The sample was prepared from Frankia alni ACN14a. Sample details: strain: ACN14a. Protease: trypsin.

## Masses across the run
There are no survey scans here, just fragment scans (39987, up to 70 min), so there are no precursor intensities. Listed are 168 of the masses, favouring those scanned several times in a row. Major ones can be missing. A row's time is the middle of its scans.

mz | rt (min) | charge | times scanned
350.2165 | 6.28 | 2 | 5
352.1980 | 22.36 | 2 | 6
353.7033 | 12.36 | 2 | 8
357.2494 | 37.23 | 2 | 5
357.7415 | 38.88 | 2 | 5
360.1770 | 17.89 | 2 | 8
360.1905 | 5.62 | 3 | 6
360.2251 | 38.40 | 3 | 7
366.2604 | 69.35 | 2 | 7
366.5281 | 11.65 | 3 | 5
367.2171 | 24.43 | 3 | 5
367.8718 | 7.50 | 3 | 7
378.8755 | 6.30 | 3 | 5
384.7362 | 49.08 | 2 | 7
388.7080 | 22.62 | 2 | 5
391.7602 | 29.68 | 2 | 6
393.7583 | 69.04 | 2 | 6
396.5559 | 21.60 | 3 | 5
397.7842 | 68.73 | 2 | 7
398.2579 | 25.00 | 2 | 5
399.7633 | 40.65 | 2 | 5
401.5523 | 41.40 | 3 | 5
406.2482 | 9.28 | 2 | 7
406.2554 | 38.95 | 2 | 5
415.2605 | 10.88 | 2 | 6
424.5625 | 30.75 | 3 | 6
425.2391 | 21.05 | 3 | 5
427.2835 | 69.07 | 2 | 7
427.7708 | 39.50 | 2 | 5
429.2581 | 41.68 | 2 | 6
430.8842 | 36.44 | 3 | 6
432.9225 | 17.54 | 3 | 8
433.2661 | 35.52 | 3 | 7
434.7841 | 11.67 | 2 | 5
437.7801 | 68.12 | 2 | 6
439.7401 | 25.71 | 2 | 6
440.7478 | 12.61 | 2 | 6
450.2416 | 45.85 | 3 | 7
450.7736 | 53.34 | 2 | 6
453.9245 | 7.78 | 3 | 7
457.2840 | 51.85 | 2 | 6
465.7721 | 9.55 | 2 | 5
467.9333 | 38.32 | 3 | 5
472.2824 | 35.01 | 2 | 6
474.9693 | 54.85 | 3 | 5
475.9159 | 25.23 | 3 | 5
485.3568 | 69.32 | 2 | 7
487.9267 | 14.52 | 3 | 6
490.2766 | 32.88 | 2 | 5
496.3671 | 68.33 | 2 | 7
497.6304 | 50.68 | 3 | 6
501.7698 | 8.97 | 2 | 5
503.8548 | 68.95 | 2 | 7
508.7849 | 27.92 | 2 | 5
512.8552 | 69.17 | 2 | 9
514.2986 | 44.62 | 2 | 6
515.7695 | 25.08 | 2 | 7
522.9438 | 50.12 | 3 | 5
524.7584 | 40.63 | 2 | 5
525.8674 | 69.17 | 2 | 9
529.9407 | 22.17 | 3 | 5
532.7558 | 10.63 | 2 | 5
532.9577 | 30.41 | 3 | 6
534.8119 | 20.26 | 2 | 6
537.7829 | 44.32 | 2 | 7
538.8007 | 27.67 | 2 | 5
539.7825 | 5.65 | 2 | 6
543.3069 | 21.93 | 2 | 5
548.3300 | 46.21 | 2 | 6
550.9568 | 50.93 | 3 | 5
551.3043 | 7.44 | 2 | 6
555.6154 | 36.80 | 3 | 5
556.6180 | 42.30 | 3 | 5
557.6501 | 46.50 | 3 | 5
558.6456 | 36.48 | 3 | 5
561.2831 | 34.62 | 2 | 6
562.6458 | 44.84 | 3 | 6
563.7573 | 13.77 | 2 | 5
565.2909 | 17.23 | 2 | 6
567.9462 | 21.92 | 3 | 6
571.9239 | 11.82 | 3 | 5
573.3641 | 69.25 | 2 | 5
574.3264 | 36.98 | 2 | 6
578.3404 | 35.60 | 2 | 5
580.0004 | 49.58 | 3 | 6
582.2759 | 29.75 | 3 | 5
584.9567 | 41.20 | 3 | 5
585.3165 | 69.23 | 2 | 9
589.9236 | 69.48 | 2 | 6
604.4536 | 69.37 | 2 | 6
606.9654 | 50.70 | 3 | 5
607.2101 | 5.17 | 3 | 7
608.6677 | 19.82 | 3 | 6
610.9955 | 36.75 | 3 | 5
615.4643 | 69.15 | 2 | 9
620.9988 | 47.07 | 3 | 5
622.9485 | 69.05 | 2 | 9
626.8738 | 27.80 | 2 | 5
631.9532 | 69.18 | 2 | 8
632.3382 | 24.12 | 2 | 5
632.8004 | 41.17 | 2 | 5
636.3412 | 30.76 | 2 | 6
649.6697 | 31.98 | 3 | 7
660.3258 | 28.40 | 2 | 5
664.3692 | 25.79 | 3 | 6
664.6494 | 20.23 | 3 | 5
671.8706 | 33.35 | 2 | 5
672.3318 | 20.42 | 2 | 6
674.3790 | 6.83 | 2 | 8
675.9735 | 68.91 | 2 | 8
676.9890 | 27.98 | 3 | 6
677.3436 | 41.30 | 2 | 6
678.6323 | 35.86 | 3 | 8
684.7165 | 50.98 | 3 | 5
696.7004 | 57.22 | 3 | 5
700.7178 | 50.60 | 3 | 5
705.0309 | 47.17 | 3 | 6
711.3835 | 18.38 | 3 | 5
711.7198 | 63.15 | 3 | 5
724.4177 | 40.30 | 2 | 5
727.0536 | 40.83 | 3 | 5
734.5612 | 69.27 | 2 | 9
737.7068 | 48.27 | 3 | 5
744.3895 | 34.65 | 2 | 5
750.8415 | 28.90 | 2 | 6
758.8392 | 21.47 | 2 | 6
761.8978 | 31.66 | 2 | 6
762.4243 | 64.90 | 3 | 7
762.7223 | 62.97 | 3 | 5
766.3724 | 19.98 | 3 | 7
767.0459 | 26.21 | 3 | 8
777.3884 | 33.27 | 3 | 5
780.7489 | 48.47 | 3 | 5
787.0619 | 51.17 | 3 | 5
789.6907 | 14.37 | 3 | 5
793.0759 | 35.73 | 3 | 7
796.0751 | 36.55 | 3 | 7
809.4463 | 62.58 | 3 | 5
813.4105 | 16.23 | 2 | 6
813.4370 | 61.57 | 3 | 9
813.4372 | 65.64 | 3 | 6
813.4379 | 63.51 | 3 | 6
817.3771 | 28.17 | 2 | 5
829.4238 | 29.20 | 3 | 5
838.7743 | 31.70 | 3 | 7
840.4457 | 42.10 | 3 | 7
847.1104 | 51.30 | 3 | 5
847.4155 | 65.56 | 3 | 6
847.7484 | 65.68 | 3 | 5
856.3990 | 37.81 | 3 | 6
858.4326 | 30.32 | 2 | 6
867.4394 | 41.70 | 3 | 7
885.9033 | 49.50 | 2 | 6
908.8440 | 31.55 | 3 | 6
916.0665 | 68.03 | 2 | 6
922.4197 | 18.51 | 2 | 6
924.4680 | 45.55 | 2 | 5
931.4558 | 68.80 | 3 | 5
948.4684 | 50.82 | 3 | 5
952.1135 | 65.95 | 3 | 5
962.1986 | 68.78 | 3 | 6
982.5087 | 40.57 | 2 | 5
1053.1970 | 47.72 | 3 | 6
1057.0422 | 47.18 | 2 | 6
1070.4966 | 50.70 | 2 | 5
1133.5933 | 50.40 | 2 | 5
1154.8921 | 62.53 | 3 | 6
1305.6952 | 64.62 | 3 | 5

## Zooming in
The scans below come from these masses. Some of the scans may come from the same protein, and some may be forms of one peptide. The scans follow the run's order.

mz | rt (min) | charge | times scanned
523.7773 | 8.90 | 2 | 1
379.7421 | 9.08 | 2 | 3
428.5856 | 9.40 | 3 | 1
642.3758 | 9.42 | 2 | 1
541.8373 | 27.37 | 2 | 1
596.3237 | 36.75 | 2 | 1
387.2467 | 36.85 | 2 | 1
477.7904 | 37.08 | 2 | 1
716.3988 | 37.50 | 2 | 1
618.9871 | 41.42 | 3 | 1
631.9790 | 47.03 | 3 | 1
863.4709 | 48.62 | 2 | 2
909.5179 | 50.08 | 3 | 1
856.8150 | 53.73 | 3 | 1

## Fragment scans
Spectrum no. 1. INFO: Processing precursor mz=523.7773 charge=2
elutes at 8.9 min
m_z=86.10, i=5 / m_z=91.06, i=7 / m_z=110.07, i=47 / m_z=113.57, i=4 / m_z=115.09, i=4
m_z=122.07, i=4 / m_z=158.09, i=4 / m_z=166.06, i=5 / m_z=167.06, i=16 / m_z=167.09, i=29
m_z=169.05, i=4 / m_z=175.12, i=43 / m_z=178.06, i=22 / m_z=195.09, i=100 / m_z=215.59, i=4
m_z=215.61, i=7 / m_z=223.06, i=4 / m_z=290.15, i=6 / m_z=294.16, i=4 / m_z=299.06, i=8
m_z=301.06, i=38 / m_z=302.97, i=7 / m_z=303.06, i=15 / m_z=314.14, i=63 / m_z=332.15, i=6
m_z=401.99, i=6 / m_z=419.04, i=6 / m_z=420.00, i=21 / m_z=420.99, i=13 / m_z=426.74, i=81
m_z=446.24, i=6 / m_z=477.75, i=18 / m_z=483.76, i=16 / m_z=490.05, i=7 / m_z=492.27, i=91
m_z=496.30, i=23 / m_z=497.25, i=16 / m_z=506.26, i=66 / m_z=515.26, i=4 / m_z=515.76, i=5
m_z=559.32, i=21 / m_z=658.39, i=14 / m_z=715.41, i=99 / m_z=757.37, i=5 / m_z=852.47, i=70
Marked peaks:
175.12 → y1 +R
446.24 → y4 +AAE
559.32 → y5 +L
658.39 → y6 +V
715.41 → y7 +G
852.47 → y8 +H
426.74 → y8 2+
195.09 → b2 +GH
332.15 → b3 +H
158.09 → y1-NH3
314.14 → b3-H2O
167.09 → a2
515.26 → p-NH3 2+
294.16 → int HGV
86.10 → imm. L/I
110.07 → imm. H
515.76 → p-NH3 2+ M+1
Suggested sequence: GHHGVLAAER - very high, 99%
Protein: 7,8-dihydroneopterin aldolase (folB, Q0RB56)

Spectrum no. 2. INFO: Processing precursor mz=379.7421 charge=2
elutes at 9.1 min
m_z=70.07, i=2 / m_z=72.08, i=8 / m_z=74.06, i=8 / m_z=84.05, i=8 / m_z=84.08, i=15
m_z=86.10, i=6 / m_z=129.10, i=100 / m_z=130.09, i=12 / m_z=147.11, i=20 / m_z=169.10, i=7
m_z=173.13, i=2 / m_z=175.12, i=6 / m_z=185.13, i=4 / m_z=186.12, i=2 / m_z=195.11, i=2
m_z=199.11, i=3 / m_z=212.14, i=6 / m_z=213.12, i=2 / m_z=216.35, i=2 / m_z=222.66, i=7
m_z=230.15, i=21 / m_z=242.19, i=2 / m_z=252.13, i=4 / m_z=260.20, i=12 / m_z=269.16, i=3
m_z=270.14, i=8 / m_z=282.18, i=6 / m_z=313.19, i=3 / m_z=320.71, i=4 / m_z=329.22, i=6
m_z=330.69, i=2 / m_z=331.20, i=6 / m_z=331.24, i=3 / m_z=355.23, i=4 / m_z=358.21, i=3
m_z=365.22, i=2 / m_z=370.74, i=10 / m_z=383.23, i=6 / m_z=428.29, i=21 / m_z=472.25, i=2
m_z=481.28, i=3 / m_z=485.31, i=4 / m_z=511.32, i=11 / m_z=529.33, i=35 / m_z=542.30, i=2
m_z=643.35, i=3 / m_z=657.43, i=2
Marked peaks:
147.11 → y1 +K
260.20 → y2 +L
331.24 → y3 +A
428.29 → y4 +P
529.33 → y5 +T
657.43 → y6 +K
329.22 → y6 2+
230.15 → b2 +TK
331.20 → b3 +T
129.10 → y1-H2O
130.09 → y1-NH3
242.19 → y2-H2O
511.32 → y5-H2O
320.71 → y6-NH3 2+
212.14 → b2-H2O
213.12 → b2-NH3
313.19 → b3-H2O
481.28 → b5-H2O
74.06 → a1
370.74 → p-H2O 2+
169.10 → int PA
185.13 → int AL
199.11 → int TP
252.13 → int TPA-H2O
270.14 → int TPA
282.18 → int PAL
383.23 → int TPAL
70.07 → imm. P
84.08 → imm. K-NH3
86.10 → imm. L/I
Suggested sequence: TKTPALK - very high, 99%
Protein: Small ribosomal subunit protein uS12 (rpsL, Q0RRS6)

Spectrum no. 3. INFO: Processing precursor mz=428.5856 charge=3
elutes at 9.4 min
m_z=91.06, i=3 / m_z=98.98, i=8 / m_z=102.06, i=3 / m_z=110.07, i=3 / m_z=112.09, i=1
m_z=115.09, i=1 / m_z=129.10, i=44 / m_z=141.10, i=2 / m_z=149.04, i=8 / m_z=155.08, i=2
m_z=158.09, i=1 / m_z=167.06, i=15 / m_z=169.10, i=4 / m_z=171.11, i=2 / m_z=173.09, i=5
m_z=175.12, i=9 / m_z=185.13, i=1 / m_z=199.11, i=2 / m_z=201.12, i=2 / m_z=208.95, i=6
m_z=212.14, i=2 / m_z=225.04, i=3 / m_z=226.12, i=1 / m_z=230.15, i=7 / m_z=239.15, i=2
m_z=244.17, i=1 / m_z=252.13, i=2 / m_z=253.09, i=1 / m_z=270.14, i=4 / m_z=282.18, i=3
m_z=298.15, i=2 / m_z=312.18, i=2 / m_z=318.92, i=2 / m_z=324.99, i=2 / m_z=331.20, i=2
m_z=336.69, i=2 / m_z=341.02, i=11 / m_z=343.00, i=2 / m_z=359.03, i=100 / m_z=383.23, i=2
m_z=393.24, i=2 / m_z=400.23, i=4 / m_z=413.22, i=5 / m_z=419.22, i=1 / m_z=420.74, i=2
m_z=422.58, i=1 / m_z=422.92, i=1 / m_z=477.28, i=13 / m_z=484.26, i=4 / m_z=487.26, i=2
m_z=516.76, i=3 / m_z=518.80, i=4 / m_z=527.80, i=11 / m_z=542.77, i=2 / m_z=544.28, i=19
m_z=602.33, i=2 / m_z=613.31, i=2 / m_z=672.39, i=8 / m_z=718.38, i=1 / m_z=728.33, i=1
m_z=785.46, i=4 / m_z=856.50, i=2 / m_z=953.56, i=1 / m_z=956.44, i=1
Against scan 2, this peptide measures about 525.27 Da heavier. Shared peaks include that scan's b2 and b3. Moved by the same mass: scan 2's y2 to 785.46 (y7 here), y3 to 856.50 (y8 here), y4 to 953.56 (y9 here).
Marked peaks:
175.12 → y1 +R
400.23 → y3 +PQ
487.26 → y4 +S
544.28 → y5 +G
336.69 → y6 2+ +K
785.46 → y7 +L
393.24 → y7 2+
856.50 → y8 +A
953.56 → y9 +P
477.28 → y9 2+
527.80 → y10 2+ +T
230.15 → b2 +TK
331.20 → b3 +T
158.09 → y1-NH3
518.80 → y10-H2O 2+
212.14 → b2-H2O
422.58 → p-H2O 3+
252.13 → int TPA-H2O
270.14 → int TPA
282.18 → int PAL
383.23 → int TPAL
112.09 → imm. R-NH3
422.92 → p-H2O 3+ M+1
Suggested sequence: TKTPALKGSPQR - very high, 99%
Protein: Small ribosomal subunit protein uS12 (rpsL, Q0RRS6)

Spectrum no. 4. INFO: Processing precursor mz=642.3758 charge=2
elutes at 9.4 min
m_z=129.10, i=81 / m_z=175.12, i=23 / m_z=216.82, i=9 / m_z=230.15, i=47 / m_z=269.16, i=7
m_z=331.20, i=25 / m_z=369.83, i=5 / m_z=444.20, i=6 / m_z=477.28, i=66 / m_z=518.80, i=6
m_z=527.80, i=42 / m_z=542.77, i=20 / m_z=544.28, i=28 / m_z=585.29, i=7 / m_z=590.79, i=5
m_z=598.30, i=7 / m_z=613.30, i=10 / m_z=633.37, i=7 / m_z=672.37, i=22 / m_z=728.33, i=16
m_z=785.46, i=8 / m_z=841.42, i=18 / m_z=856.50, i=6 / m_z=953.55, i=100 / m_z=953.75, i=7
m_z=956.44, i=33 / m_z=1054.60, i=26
Same neutral mass as scan 3, at another charge and at about the same time. The peaks in common include scan 3's b3, y1, y5, y7, y8, y9, y9 2+ and y10 2+.
Marked peaks:
175.12 → y1 +R
544.28 → y5
672.37 → y6 +K
785.46 → y7 +L
856.50 → y8 +A
953.55 → y9 +P
477.28 → y9 2+
1054.60 → y10 +T
527.80 → y10 2+
230.15 → b2 +TK
331.20 → b3 +T
518.80 → y10-H2O 2+
633.37 → p-H2O 2+
Suggested sequence: TKTPALKGSPQR - very high, 99%
Protein: Small ribosomal subunit protein uS12 (rpsL, Q0RRS6)

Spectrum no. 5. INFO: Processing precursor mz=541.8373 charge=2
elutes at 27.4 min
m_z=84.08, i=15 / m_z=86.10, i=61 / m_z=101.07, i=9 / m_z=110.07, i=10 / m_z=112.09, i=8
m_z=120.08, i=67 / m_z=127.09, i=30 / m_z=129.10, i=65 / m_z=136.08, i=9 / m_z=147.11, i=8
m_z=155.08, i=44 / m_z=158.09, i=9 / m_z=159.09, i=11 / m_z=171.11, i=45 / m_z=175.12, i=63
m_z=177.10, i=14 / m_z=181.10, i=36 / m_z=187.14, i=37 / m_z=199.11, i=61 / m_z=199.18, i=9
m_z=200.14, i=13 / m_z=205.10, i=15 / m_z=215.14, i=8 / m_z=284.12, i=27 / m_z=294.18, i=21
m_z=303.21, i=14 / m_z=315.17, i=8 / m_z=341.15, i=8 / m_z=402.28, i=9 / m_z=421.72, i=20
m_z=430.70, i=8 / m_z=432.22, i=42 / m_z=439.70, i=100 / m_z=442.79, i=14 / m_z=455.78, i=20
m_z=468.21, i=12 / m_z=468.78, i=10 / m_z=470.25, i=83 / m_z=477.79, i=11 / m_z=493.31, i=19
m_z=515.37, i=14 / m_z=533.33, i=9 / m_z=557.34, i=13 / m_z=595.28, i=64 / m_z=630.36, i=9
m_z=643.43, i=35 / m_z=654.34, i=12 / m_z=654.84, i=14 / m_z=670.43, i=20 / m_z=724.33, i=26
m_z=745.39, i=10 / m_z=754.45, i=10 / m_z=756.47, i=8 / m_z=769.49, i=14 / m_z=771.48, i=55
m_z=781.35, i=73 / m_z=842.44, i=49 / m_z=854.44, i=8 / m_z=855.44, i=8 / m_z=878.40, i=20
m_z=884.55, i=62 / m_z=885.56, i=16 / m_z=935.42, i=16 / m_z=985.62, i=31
Marked peaks:
147.11 → y1 +K
303.21 → y2 +R
402.28 → y3 +V
515.37 → y4 +L
643.43 → y5 +Q
771.48 → y6 +Q
442.79 → y7 2+ +I
985.62 → y8 +T
493.31 → y8 2+
199.11 → b2 +PT
468.78 → b8 2+
129.10 → y1-H2O
754.45 → y6-NH3
181.10 → b2-H2O
294.18 → b3-H2O
171.11 → a2
533.33 → p-NH3 2+
84.08 → imm. K-NH3
86.10 → imm. L/I
101.07 → imm. Q
112.09 → imm. R-NH3
Suggested sequence: PTIQQLVRK - very high, 99%
Protein: Small ribosomal subunit protein uS12 (rpsL, Q0RRS6)
Likely co-fragmented peptide: FGPGEYGAER (2+), giving y1 175.12, b2 205.10, y4 432.22, y5 595.28, y6 724.33, y7 781.35, y8 878.40, y9 935.42

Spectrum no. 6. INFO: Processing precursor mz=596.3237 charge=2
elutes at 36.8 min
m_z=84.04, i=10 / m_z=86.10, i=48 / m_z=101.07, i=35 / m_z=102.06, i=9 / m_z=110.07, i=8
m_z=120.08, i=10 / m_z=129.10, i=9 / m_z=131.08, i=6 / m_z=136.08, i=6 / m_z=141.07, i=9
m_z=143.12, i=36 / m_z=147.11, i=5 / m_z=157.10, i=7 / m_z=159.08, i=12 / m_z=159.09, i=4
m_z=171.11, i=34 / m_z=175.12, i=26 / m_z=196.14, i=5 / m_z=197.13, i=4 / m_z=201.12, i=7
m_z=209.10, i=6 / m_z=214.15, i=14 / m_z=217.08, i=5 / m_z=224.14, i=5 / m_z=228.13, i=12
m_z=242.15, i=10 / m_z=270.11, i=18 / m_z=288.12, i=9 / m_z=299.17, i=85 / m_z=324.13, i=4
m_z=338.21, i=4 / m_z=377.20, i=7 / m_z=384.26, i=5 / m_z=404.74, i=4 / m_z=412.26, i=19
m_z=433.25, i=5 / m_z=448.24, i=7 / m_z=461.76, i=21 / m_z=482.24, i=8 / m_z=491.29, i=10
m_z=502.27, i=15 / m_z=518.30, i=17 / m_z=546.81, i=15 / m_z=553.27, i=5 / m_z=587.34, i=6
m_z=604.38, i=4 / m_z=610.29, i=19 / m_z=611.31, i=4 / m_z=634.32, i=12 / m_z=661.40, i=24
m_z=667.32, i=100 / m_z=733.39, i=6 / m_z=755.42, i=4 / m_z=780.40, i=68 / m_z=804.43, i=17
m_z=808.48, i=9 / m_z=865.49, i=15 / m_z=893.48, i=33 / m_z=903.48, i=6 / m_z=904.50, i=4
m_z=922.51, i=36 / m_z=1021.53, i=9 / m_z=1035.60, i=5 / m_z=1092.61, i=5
Marked peaks:
175.12 → y1 +R
482.24 → y4 +GYS
553.27 → y5 +A
610.29 → y6 +G
667.32 → y7 +G
780.40 → y8 +L
893.48 → y9 +I
171.11 → b2 +AV
299.17 → b3 +Q
412.26 → b4 +I
502.27 → y10-H2O 2+
143.12 → a2
384.26 → a4
214.15 → int QI-CO
228.13 → int VQ
242.15 → int QI
84.04 → imm. Q-NH3
86.10 → imm. L/I
101.07 → imm. Q
136.08 → imm. Y
Suggested sequence: AVQILGGAGYSR - high, 90%
Protein: Acyl-CoA dehydrogenase (FRAAL1585, Q0RQD5)

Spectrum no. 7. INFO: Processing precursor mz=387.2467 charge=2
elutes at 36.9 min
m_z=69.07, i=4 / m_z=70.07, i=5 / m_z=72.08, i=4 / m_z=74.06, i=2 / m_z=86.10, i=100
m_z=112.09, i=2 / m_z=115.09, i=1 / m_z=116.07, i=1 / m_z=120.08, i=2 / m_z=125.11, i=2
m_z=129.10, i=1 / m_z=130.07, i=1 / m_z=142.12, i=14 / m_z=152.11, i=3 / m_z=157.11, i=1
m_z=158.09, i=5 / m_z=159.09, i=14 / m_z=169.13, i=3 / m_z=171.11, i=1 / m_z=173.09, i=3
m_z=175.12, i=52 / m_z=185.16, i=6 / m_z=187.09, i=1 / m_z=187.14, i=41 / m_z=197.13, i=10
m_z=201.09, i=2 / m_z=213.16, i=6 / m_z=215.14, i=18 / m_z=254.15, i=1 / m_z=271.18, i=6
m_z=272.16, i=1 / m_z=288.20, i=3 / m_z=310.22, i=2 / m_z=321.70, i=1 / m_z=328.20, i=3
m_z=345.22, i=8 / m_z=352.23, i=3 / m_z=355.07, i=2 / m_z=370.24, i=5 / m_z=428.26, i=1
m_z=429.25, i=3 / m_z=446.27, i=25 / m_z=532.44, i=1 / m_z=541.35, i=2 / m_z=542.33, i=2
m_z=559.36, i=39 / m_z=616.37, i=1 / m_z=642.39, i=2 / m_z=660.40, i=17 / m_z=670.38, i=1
Marked peaks:
175.12 → y1 +R
288.20 → y2 +L
345.22 → y3 +G
446.27 → y4 +T
559.36 → y5 +L
660.40 → y6 +T
215.14 → b2 +IT
157.11 → y1-H2O
158.09 → y1-NH3
271.18 → y2-NH3
328.20 → y3-NH3
428.26 → y4-H2O
429.25 → y4-NH3
541.35 → y5-H2O
542.33 → y5-NH3
642.39 → y6-H2O
321.70 → y6-H2O 2+
197.13 → b2-H2O
310.22 → b3-H2O
187.14 → a2
171.11 → int GL
254.15 → int LTG-H2O
272.16 → int LTG
74.06 → imm. T
86.10 → imm. L/I
112.09 → imm. R-NH3
Suggested sequence: ITLTGLR - very high, 99%
Protein: 7,8-dihydroneopterin aldolase (folB, Q0RB56)

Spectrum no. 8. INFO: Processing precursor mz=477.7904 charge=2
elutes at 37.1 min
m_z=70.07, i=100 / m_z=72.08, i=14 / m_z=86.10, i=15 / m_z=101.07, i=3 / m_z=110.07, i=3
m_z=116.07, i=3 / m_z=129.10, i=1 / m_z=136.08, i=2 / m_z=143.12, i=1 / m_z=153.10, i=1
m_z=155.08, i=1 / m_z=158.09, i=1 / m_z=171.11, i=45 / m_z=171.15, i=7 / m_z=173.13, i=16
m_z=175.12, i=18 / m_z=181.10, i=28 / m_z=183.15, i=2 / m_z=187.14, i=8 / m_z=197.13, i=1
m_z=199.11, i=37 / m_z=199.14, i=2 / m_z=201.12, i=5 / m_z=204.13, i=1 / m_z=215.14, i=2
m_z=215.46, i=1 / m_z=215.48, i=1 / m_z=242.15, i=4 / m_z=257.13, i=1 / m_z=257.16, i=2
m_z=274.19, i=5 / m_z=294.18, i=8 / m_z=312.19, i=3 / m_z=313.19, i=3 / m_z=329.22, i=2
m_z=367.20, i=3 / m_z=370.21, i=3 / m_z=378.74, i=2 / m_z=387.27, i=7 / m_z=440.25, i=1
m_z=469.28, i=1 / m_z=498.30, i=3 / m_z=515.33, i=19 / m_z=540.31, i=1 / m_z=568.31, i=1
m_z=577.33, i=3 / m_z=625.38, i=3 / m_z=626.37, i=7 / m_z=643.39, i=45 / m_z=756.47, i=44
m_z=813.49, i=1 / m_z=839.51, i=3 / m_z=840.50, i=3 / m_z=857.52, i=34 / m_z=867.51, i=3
Relative to scan 5, the neutral mass is about 128.09 Da lighter. The peaks in common include that scan's b2. Shifted by that mass: scan 5's y2 to 175.12 (y1 here), y3 to 274.19 (y2 here), y4 to 387.27 (y3 here), y5 to 515.33 (y4 here), y6 to 643.39 (y5 here).
Marked peaks:
175.12 → y1 +R
274.19 → y2 +V
387.27 → y3 +L
515.33 → y4 +Q
643.39 → y5 +Q
756.47 → y6 +I
378.74 → y6 2+
857.52 → y7 +T
199.11 → b2 +PT
312.19 → b3 +I
440.25 → b4 +Q
568.31 → b5 +Q
158.09 → y1-NH3
257.16 → y2-NH3
498.30 → y4-NH3
626.37 → y5-NH3
839.51 → y7-H2O
840.50 → y7-NH3
181.10 → b2-H2O
294.18 → b3-H2O
171.11 → a2
469.28 → p-NH3 2+
187.14 → int TI-CO
197.13 → int TI-H2O
215.14 → int TI
242.15 → int IQ
370.21 → int IQQ
70.07 → imm. P
72.08 → imm. V
86.10 → imm. L/I
101.07 → imm. Q
Suggested sequence: PTIQQLVR - very high, 99%
Protein: Small ribosomal subunit protein uS12 (rpsL, Q0RRS6)

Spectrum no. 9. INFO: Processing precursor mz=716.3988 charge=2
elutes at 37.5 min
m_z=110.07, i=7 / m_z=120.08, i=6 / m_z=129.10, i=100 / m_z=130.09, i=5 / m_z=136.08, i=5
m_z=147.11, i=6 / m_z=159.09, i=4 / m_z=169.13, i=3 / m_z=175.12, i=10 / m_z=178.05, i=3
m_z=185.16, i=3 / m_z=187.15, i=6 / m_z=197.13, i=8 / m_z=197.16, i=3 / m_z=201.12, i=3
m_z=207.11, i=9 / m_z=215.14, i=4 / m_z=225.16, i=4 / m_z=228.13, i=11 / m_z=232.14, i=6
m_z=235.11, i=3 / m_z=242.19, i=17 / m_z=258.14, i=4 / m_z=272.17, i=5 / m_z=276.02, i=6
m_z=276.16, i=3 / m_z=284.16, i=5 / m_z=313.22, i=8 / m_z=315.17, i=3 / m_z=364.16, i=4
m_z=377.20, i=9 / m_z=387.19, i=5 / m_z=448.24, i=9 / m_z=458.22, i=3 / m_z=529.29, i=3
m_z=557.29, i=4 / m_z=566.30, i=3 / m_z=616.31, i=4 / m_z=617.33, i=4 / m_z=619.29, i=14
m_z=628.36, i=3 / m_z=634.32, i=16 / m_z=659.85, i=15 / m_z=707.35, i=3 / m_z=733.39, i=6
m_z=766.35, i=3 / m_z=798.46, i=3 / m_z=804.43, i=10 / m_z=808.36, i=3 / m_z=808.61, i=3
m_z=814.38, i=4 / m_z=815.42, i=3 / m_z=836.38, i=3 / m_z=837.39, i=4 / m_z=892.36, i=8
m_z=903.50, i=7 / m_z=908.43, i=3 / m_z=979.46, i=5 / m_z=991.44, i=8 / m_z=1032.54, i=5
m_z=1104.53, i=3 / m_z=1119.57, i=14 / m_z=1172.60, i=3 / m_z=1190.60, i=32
Marked peaks:
147.11 → y1 +K
276.16 → y2 +E
377.20 → y3 +T
448.24 → y4 +A
634.32 → y5 +W
733.39 → y6 +V
804.43 → y7 +A
903.50 → y8 +V
1032.54 → y9 +E
1119.57 → y10 +S
1190.60 → y11 +A
659.85 → y12 2+ +K
242.19 → b2 +LK
313.22 → b3 +A
529.29 → b5 +SE
628.36 → b6 +V
798.46 → b8 +AV
129.10 → y1-H2O
130.09 → y1-NH3
258.14 → y2-H2O
616.31 → y5-H2O
1172.60 → y11-H2O
225.16 → b2-NH3
387.19 → int ASEV
159.09 → imm. W
Suggested sequence: LKASEVAVWATEK - very high, 99%
Protein: Acyl-CoA dehydrogenase (FRAAL1585, Q0RQD5)

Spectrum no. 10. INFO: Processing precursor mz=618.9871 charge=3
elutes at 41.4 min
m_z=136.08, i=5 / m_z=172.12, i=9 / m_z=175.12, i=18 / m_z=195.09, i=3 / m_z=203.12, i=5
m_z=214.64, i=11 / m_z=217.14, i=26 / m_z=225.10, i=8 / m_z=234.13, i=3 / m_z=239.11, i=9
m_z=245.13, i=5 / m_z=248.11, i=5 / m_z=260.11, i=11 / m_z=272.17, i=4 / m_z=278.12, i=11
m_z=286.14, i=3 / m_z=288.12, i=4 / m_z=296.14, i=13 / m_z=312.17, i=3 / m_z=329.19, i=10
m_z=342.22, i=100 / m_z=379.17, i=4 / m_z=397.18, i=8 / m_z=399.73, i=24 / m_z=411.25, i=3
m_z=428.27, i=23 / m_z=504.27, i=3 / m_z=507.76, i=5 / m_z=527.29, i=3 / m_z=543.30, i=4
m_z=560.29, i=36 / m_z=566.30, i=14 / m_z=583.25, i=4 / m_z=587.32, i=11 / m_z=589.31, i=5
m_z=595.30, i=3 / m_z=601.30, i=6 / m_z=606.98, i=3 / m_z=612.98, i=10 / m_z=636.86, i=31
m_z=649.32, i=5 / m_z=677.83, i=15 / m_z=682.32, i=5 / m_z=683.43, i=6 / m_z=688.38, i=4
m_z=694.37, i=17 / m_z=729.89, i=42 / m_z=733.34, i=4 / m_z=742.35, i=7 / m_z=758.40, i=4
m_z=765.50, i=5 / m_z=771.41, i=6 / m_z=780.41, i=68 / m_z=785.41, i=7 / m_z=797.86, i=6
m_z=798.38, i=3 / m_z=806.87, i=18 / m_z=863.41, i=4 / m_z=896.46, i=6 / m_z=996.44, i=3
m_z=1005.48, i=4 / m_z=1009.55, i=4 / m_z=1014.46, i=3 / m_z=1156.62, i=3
Marked peaks:
175.12 → y1 +R
329.19 → y3 +PG
683.43 → y6 +VRV
342.22 → y6 2+
399.73 → y7 2+ +D
587.32 → y10 2+ +FLD
636.86 → y11 2+ +V
694.37 → y12 2+ +D
729.89 → y13 2+ +A
780.41 → y14 2+ +T
566.30 → y15 3+ +H
296.14 → b3 +ASH
397.18 → b4 +T
583.25 → b6 +AD
682.32 → b7 +V
312.17 → y3-NH3
896.46 → y8-NH3
1009.55 → y9-NH3
1156.62 → y10-NH3
771.41 → y14-H2O 2+
278.12 → b3-H2O
379.17 → b4-H2O
612.98 → p-H2O 3+
225.10 → int SH
239.11 → int HT
286.14 → int ADV
288.12 → int TAD
Suggested sequence: ASHTADVFLDDVRVPGR - very high, 99%
Protein: Acyl-CoA dehydrogenase (FRAAL1585, Q0RQD5)

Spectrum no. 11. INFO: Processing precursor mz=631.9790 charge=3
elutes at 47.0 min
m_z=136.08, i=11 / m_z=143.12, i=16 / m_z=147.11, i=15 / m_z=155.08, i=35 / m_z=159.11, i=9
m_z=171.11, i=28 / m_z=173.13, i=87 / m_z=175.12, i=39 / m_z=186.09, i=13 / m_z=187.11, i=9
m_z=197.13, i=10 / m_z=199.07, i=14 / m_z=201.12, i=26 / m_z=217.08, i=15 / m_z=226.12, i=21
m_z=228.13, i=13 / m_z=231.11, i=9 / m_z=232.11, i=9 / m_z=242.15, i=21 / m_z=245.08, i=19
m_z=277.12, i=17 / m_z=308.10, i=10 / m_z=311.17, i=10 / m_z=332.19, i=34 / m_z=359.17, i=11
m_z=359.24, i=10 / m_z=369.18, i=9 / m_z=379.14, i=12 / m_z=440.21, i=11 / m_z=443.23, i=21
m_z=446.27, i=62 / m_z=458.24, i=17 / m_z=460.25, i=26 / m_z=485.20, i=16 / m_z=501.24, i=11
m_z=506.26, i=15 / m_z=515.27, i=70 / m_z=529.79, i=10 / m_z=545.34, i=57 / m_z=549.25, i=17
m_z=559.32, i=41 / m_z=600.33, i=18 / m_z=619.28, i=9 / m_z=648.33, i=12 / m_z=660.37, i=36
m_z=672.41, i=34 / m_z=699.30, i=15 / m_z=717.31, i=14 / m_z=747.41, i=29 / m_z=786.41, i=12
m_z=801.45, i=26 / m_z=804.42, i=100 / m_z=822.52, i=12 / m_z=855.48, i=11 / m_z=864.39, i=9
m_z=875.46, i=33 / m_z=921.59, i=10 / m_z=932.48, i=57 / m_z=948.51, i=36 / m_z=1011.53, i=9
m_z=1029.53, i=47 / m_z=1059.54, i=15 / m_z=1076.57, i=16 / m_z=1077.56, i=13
Marked peaks:
175.12 → y1 +R
359.24 → y3 +AL
446.27 → y4 +S
545.34 → y5 +V
660.37 → y6 +D
747.41 → y7 +S
804.42 → y8 +G
875.46 → y9 +A
932.48 → y10 +G
1029.53 → y11 +P
515.27 → y11 2+
171.11 → b2 +VA
242.15 → b3 +A
549.25 → b5 +FC[Carbamidomethyl]
864.39 → b8 +VSE
786.41 → y8-H2O
506.26 → y11-H2O 2+
143.12 → a2
155.08 → int PG
159.11 → int VS-CO
186.09 → int GAG
187.11 → int VS
199.07 → int SE-H2O
217.08 → int SE
226.12 → int PGA
308.10 → int FC[Carbamidomethyl]
379.14 → int AFC[Carbamidomethyl]
485.20 → int PGAGSD
Suggested sequence: VAAFC[Carbamidomethyl]VSEPGAGSDVSALR selected as M+1 - very high, 99%
Protein: Acyl-CoA dehydrogenase (FRAAL1585, Q0RQD5)

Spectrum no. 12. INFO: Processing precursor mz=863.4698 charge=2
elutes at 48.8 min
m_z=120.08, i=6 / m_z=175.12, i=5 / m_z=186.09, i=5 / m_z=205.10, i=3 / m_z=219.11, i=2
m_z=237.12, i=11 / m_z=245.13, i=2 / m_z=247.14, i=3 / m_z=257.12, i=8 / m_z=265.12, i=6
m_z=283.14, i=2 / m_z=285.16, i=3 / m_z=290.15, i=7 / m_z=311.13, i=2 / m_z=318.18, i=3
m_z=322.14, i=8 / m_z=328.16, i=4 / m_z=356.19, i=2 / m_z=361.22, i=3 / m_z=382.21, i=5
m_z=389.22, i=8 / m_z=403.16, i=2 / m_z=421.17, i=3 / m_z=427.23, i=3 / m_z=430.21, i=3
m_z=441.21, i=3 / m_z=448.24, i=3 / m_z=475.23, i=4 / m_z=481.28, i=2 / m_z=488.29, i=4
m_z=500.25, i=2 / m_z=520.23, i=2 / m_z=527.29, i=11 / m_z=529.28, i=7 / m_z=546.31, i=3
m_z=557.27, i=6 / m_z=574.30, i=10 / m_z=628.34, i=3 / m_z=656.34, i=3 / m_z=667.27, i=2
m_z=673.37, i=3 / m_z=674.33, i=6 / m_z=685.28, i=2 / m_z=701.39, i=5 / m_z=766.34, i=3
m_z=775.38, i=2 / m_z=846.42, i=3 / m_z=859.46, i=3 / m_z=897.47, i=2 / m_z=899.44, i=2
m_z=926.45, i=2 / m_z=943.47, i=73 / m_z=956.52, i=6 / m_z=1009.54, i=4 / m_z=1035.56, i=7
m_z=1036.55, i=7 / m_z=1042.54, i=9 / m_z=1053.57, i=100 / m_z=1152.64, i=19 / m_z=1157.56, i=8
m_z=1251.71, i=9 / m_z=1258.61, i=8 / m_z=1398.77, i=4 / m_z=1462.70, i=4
Marked peaks:
175.12 → y1 +R
701.39 → y7
859.46 → y9 +GT
956.52 → y10 +P
1053.57 → y11 +P
527.29 → y11 2+
1152.64 → y12 +V
1251.71 → y13 +V
1398.77 → y14 +F
186.09 → b2 +GQ
257.12 → b3 +A
328.16 → b4 +A
475.23 → b5 +F
574.30 → b6 +V
673.37 → b7 +V
1035.56 → y11-H2O
1036.55 → y11-NH3
311.13 → b4-NH3
557.27 → b6-NH3
656.34 → b7-NH3
546.31 → a6
219.11 → int AF
247.14 → int FV
290.15 → int AAF
318.18 → int AFV
389.22 → int AAFV
120.08 → imm. F
Suggested sequence: GQAAFVVPPGTPGLTASR - very high, 99%
Protein: Acyl-CoA dehydrogenase (FRAAL1585, Q0RQD5)
Likely co-fragmented peptide: TYGFTDVPATPEAMAR (2+), giving b2 265.12, b3 322.14, y4 448.24, y6 674.33, b6 685.28, y7 775.38, y8 846.42, y9 943.47, y10 1042.54, y11 1157.56, y12 1258.61, y14 1462.70

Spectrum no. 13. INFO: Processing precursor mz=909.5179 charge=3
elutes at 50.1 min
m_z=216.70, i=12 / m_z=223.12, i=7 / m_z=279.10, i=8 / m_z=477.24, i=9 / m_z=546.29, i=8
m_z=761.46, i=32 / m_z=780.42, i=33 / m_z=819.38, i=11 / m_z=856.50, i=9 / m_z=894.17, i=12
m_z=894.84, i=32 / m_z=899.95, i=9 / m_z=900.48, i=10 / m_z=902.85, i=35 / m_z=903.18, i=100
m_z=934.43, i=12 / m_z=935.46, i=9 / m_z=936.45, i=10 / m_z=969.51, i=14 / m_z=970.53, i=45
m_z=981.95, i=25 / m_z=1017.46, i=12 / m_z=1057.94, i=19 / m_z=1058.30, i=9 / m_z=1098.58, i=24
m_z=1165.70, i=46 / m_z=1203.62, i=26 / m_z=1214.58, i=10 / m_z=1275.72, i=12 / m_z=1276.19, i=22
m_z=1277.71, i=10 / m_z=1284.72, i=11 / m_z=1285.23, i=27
Marked peaks:
856.50 → y9
1165.70 → y12 +PIV
761.46 → y15 2+ +VTR
1284.72 → y26 2+
1203.62 → b12
780.42 → b15 2+ +VTR
1098.58 → b22 2+
1275.72 → b26 2+
1276.19 → y26-NH3 2+
902.85 → p-H2O 3+
903.18 → p-NH3 3+
477.24 → int TFEV
1285.23 → y26 2+ M+1
Suggested sequence: RASGQAALATFEVTRPIVGAQAIGIAR selected as M+2 - low, 60%; else something unlisted - low, 40%
Protein: Acyl-CoA dehydrogenase (FRAAL1585, Q0RQD5), if the peptide is right

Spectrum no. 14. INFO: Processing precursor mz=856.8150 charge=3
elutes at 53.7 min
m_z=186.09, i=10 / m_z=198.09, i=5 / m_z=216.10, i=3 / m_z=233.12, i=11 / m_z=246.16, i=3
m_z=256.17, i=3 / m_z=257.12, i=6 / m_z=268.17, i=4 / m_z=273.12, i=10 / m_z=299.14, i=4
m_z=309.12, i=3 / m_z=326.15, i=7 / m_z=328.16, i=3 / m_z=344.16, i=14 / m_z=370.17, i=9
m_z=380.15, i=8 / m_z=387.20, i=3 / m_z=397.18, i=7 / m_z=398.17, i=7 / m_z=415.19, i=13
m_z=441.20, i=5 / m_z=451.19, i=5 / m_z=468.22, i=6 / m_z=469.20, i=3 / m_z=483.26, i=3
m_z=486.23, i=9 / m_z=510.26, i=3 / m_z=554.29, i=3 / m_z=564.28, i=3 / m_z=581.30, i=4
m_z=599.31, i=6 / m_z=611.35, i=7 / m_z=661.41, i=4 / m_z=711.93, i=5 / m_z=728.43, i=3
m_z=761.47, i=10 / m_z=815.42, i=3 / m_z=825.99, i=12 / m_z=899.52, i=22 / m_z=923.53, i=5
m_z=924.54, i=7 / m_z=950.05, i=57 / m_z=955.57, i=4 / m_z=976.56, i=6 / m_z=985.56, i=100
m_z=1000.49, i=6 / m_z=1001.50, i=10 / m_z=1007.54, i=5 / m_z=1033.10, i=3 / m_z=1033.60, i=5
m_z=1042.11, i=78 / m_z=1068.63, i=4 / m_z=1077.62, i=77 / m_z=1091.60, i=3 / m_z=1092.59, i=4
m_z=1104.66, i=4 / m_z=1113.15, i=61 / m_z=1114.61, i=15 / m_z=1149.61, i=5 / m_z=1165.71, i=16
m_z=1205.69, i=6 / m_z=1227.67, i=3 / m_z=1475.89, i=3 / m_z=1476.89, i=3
Marked peaks:
246.16 → y2 +AR
955.57 → y10
1165.71 → y12 +PI
661.41 → y13 2+ +R
711.93 → y14 2+ +T
761.47 → y15 2+ +V
825.99 → y16 2+ +E
899.52 → y17 2+ +F
950.05 → y18 2+ +T
985.56 → y19 2+ +A
1042.11 → y20 2+ +L
1077.62 → y21 2+ +A
1113.15 → y22 2+ +A
1205.69 → y24 2+ +GQ
216.10 → b3 +ASG
344.16 → b4 +Q
415.19 → b5 +A
486.23 → b6 +A
599.31 → b7 +L
976.56 → y19-H2O 2+
1033.10 → y20-H2O 2+
198.09 → b3-H2O
326.15 → b4-H2O
397.18 → b5-H2O
398.17 → b5-NH3
468.22 → b6-H2O
469.20 → b6-NH3
581.30 → b7-H2O
387.20 → a5
186.09 → int GQ
256.17 → int AAL
257.12 → int GQA
273.12 → int SGQ
328.16 → int GQAA
1033.60 → y20-H2O 2+ M+1
Suggested sequence: ASGQAALATFEVTRPIVGAQAIGIAR - very high, 99%
Protein: Acyl-CoA dehydrogenase (FRAAL1585, Q0RQD5)

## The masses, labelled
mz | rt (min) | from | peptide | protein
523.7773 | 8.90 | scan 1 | GHHGVLAAER | folB
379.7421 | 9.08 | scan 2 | TKTPALK | rpsL
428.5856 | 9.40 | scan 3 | TKTPALKGSPQR | rpsL
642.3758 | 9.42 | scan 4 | TKTPALKGSPQR | rpsL
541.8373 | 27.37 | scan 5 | PTIQQLVRK | rpsL
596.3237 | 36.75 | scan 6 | AVQILGGAGYSR | Acyl-CoA dehydrogenase (Q0RQD5)
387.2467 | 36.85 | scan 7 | ITLTGLR | folB
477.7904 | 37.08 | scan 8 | PTIQQLVR | rpsL
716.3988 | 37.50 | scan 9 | LKASEVAVWATEK | Acyl-CoA dehydrogenase (Q0RQD5)
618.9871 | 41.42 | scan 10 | ASHTADVFLDDVRVPGR | Acyl-CoA dehydrogenase (Q0RQD5)
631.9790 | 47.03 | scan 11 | VAAFC[Carbamidomethyl]VSEPGAGSDVSALR selected as M+1 | Acyl-CoA dehydrogenase (Q0RQD5)
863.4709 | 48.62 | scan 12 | GQAAFVVPPGTPGLTASR | Acyl-CoA dehydrogenase (Q0RQD5)
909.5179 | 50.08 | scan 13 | RASGQAALATFEVTRPIVGAQAIGIAR selected as M+2 (uncertain) | Acyl-CoA dehydrogenase (Q0RQD5), if the peptide is right
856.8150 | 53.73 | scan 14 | ASGQAALATFEVTRPIVGAQAIGIAR | Acyl-CoA dehydrogenase (Q0RQD5)

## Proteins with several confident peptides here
- Scans 1 and 7: 2 peptides of 7,8-dihydroneopterin aldolase (folB, Q0RB56). These scans cover residues 14-20 and 23-32 of its 143 residues.
- Scans 2, 3, 4, 5 and 8: 4 peptides of Small ribosomal subunit protein uS12 (rpsL, Q0RRS6). These scans cover residues 2-10 and 19-30 of its 124 residues.
- Scans 6, 9, 10, 11, 12 and 14: 6 peptides of Acyl-CoA dehydrogenase (FRAAL1585, Q0RQD5). These scans cover residues 125-143, 187-204, 213-229, 251-276 and 343-367 of its 405 residues. Scan 13 may belong here too.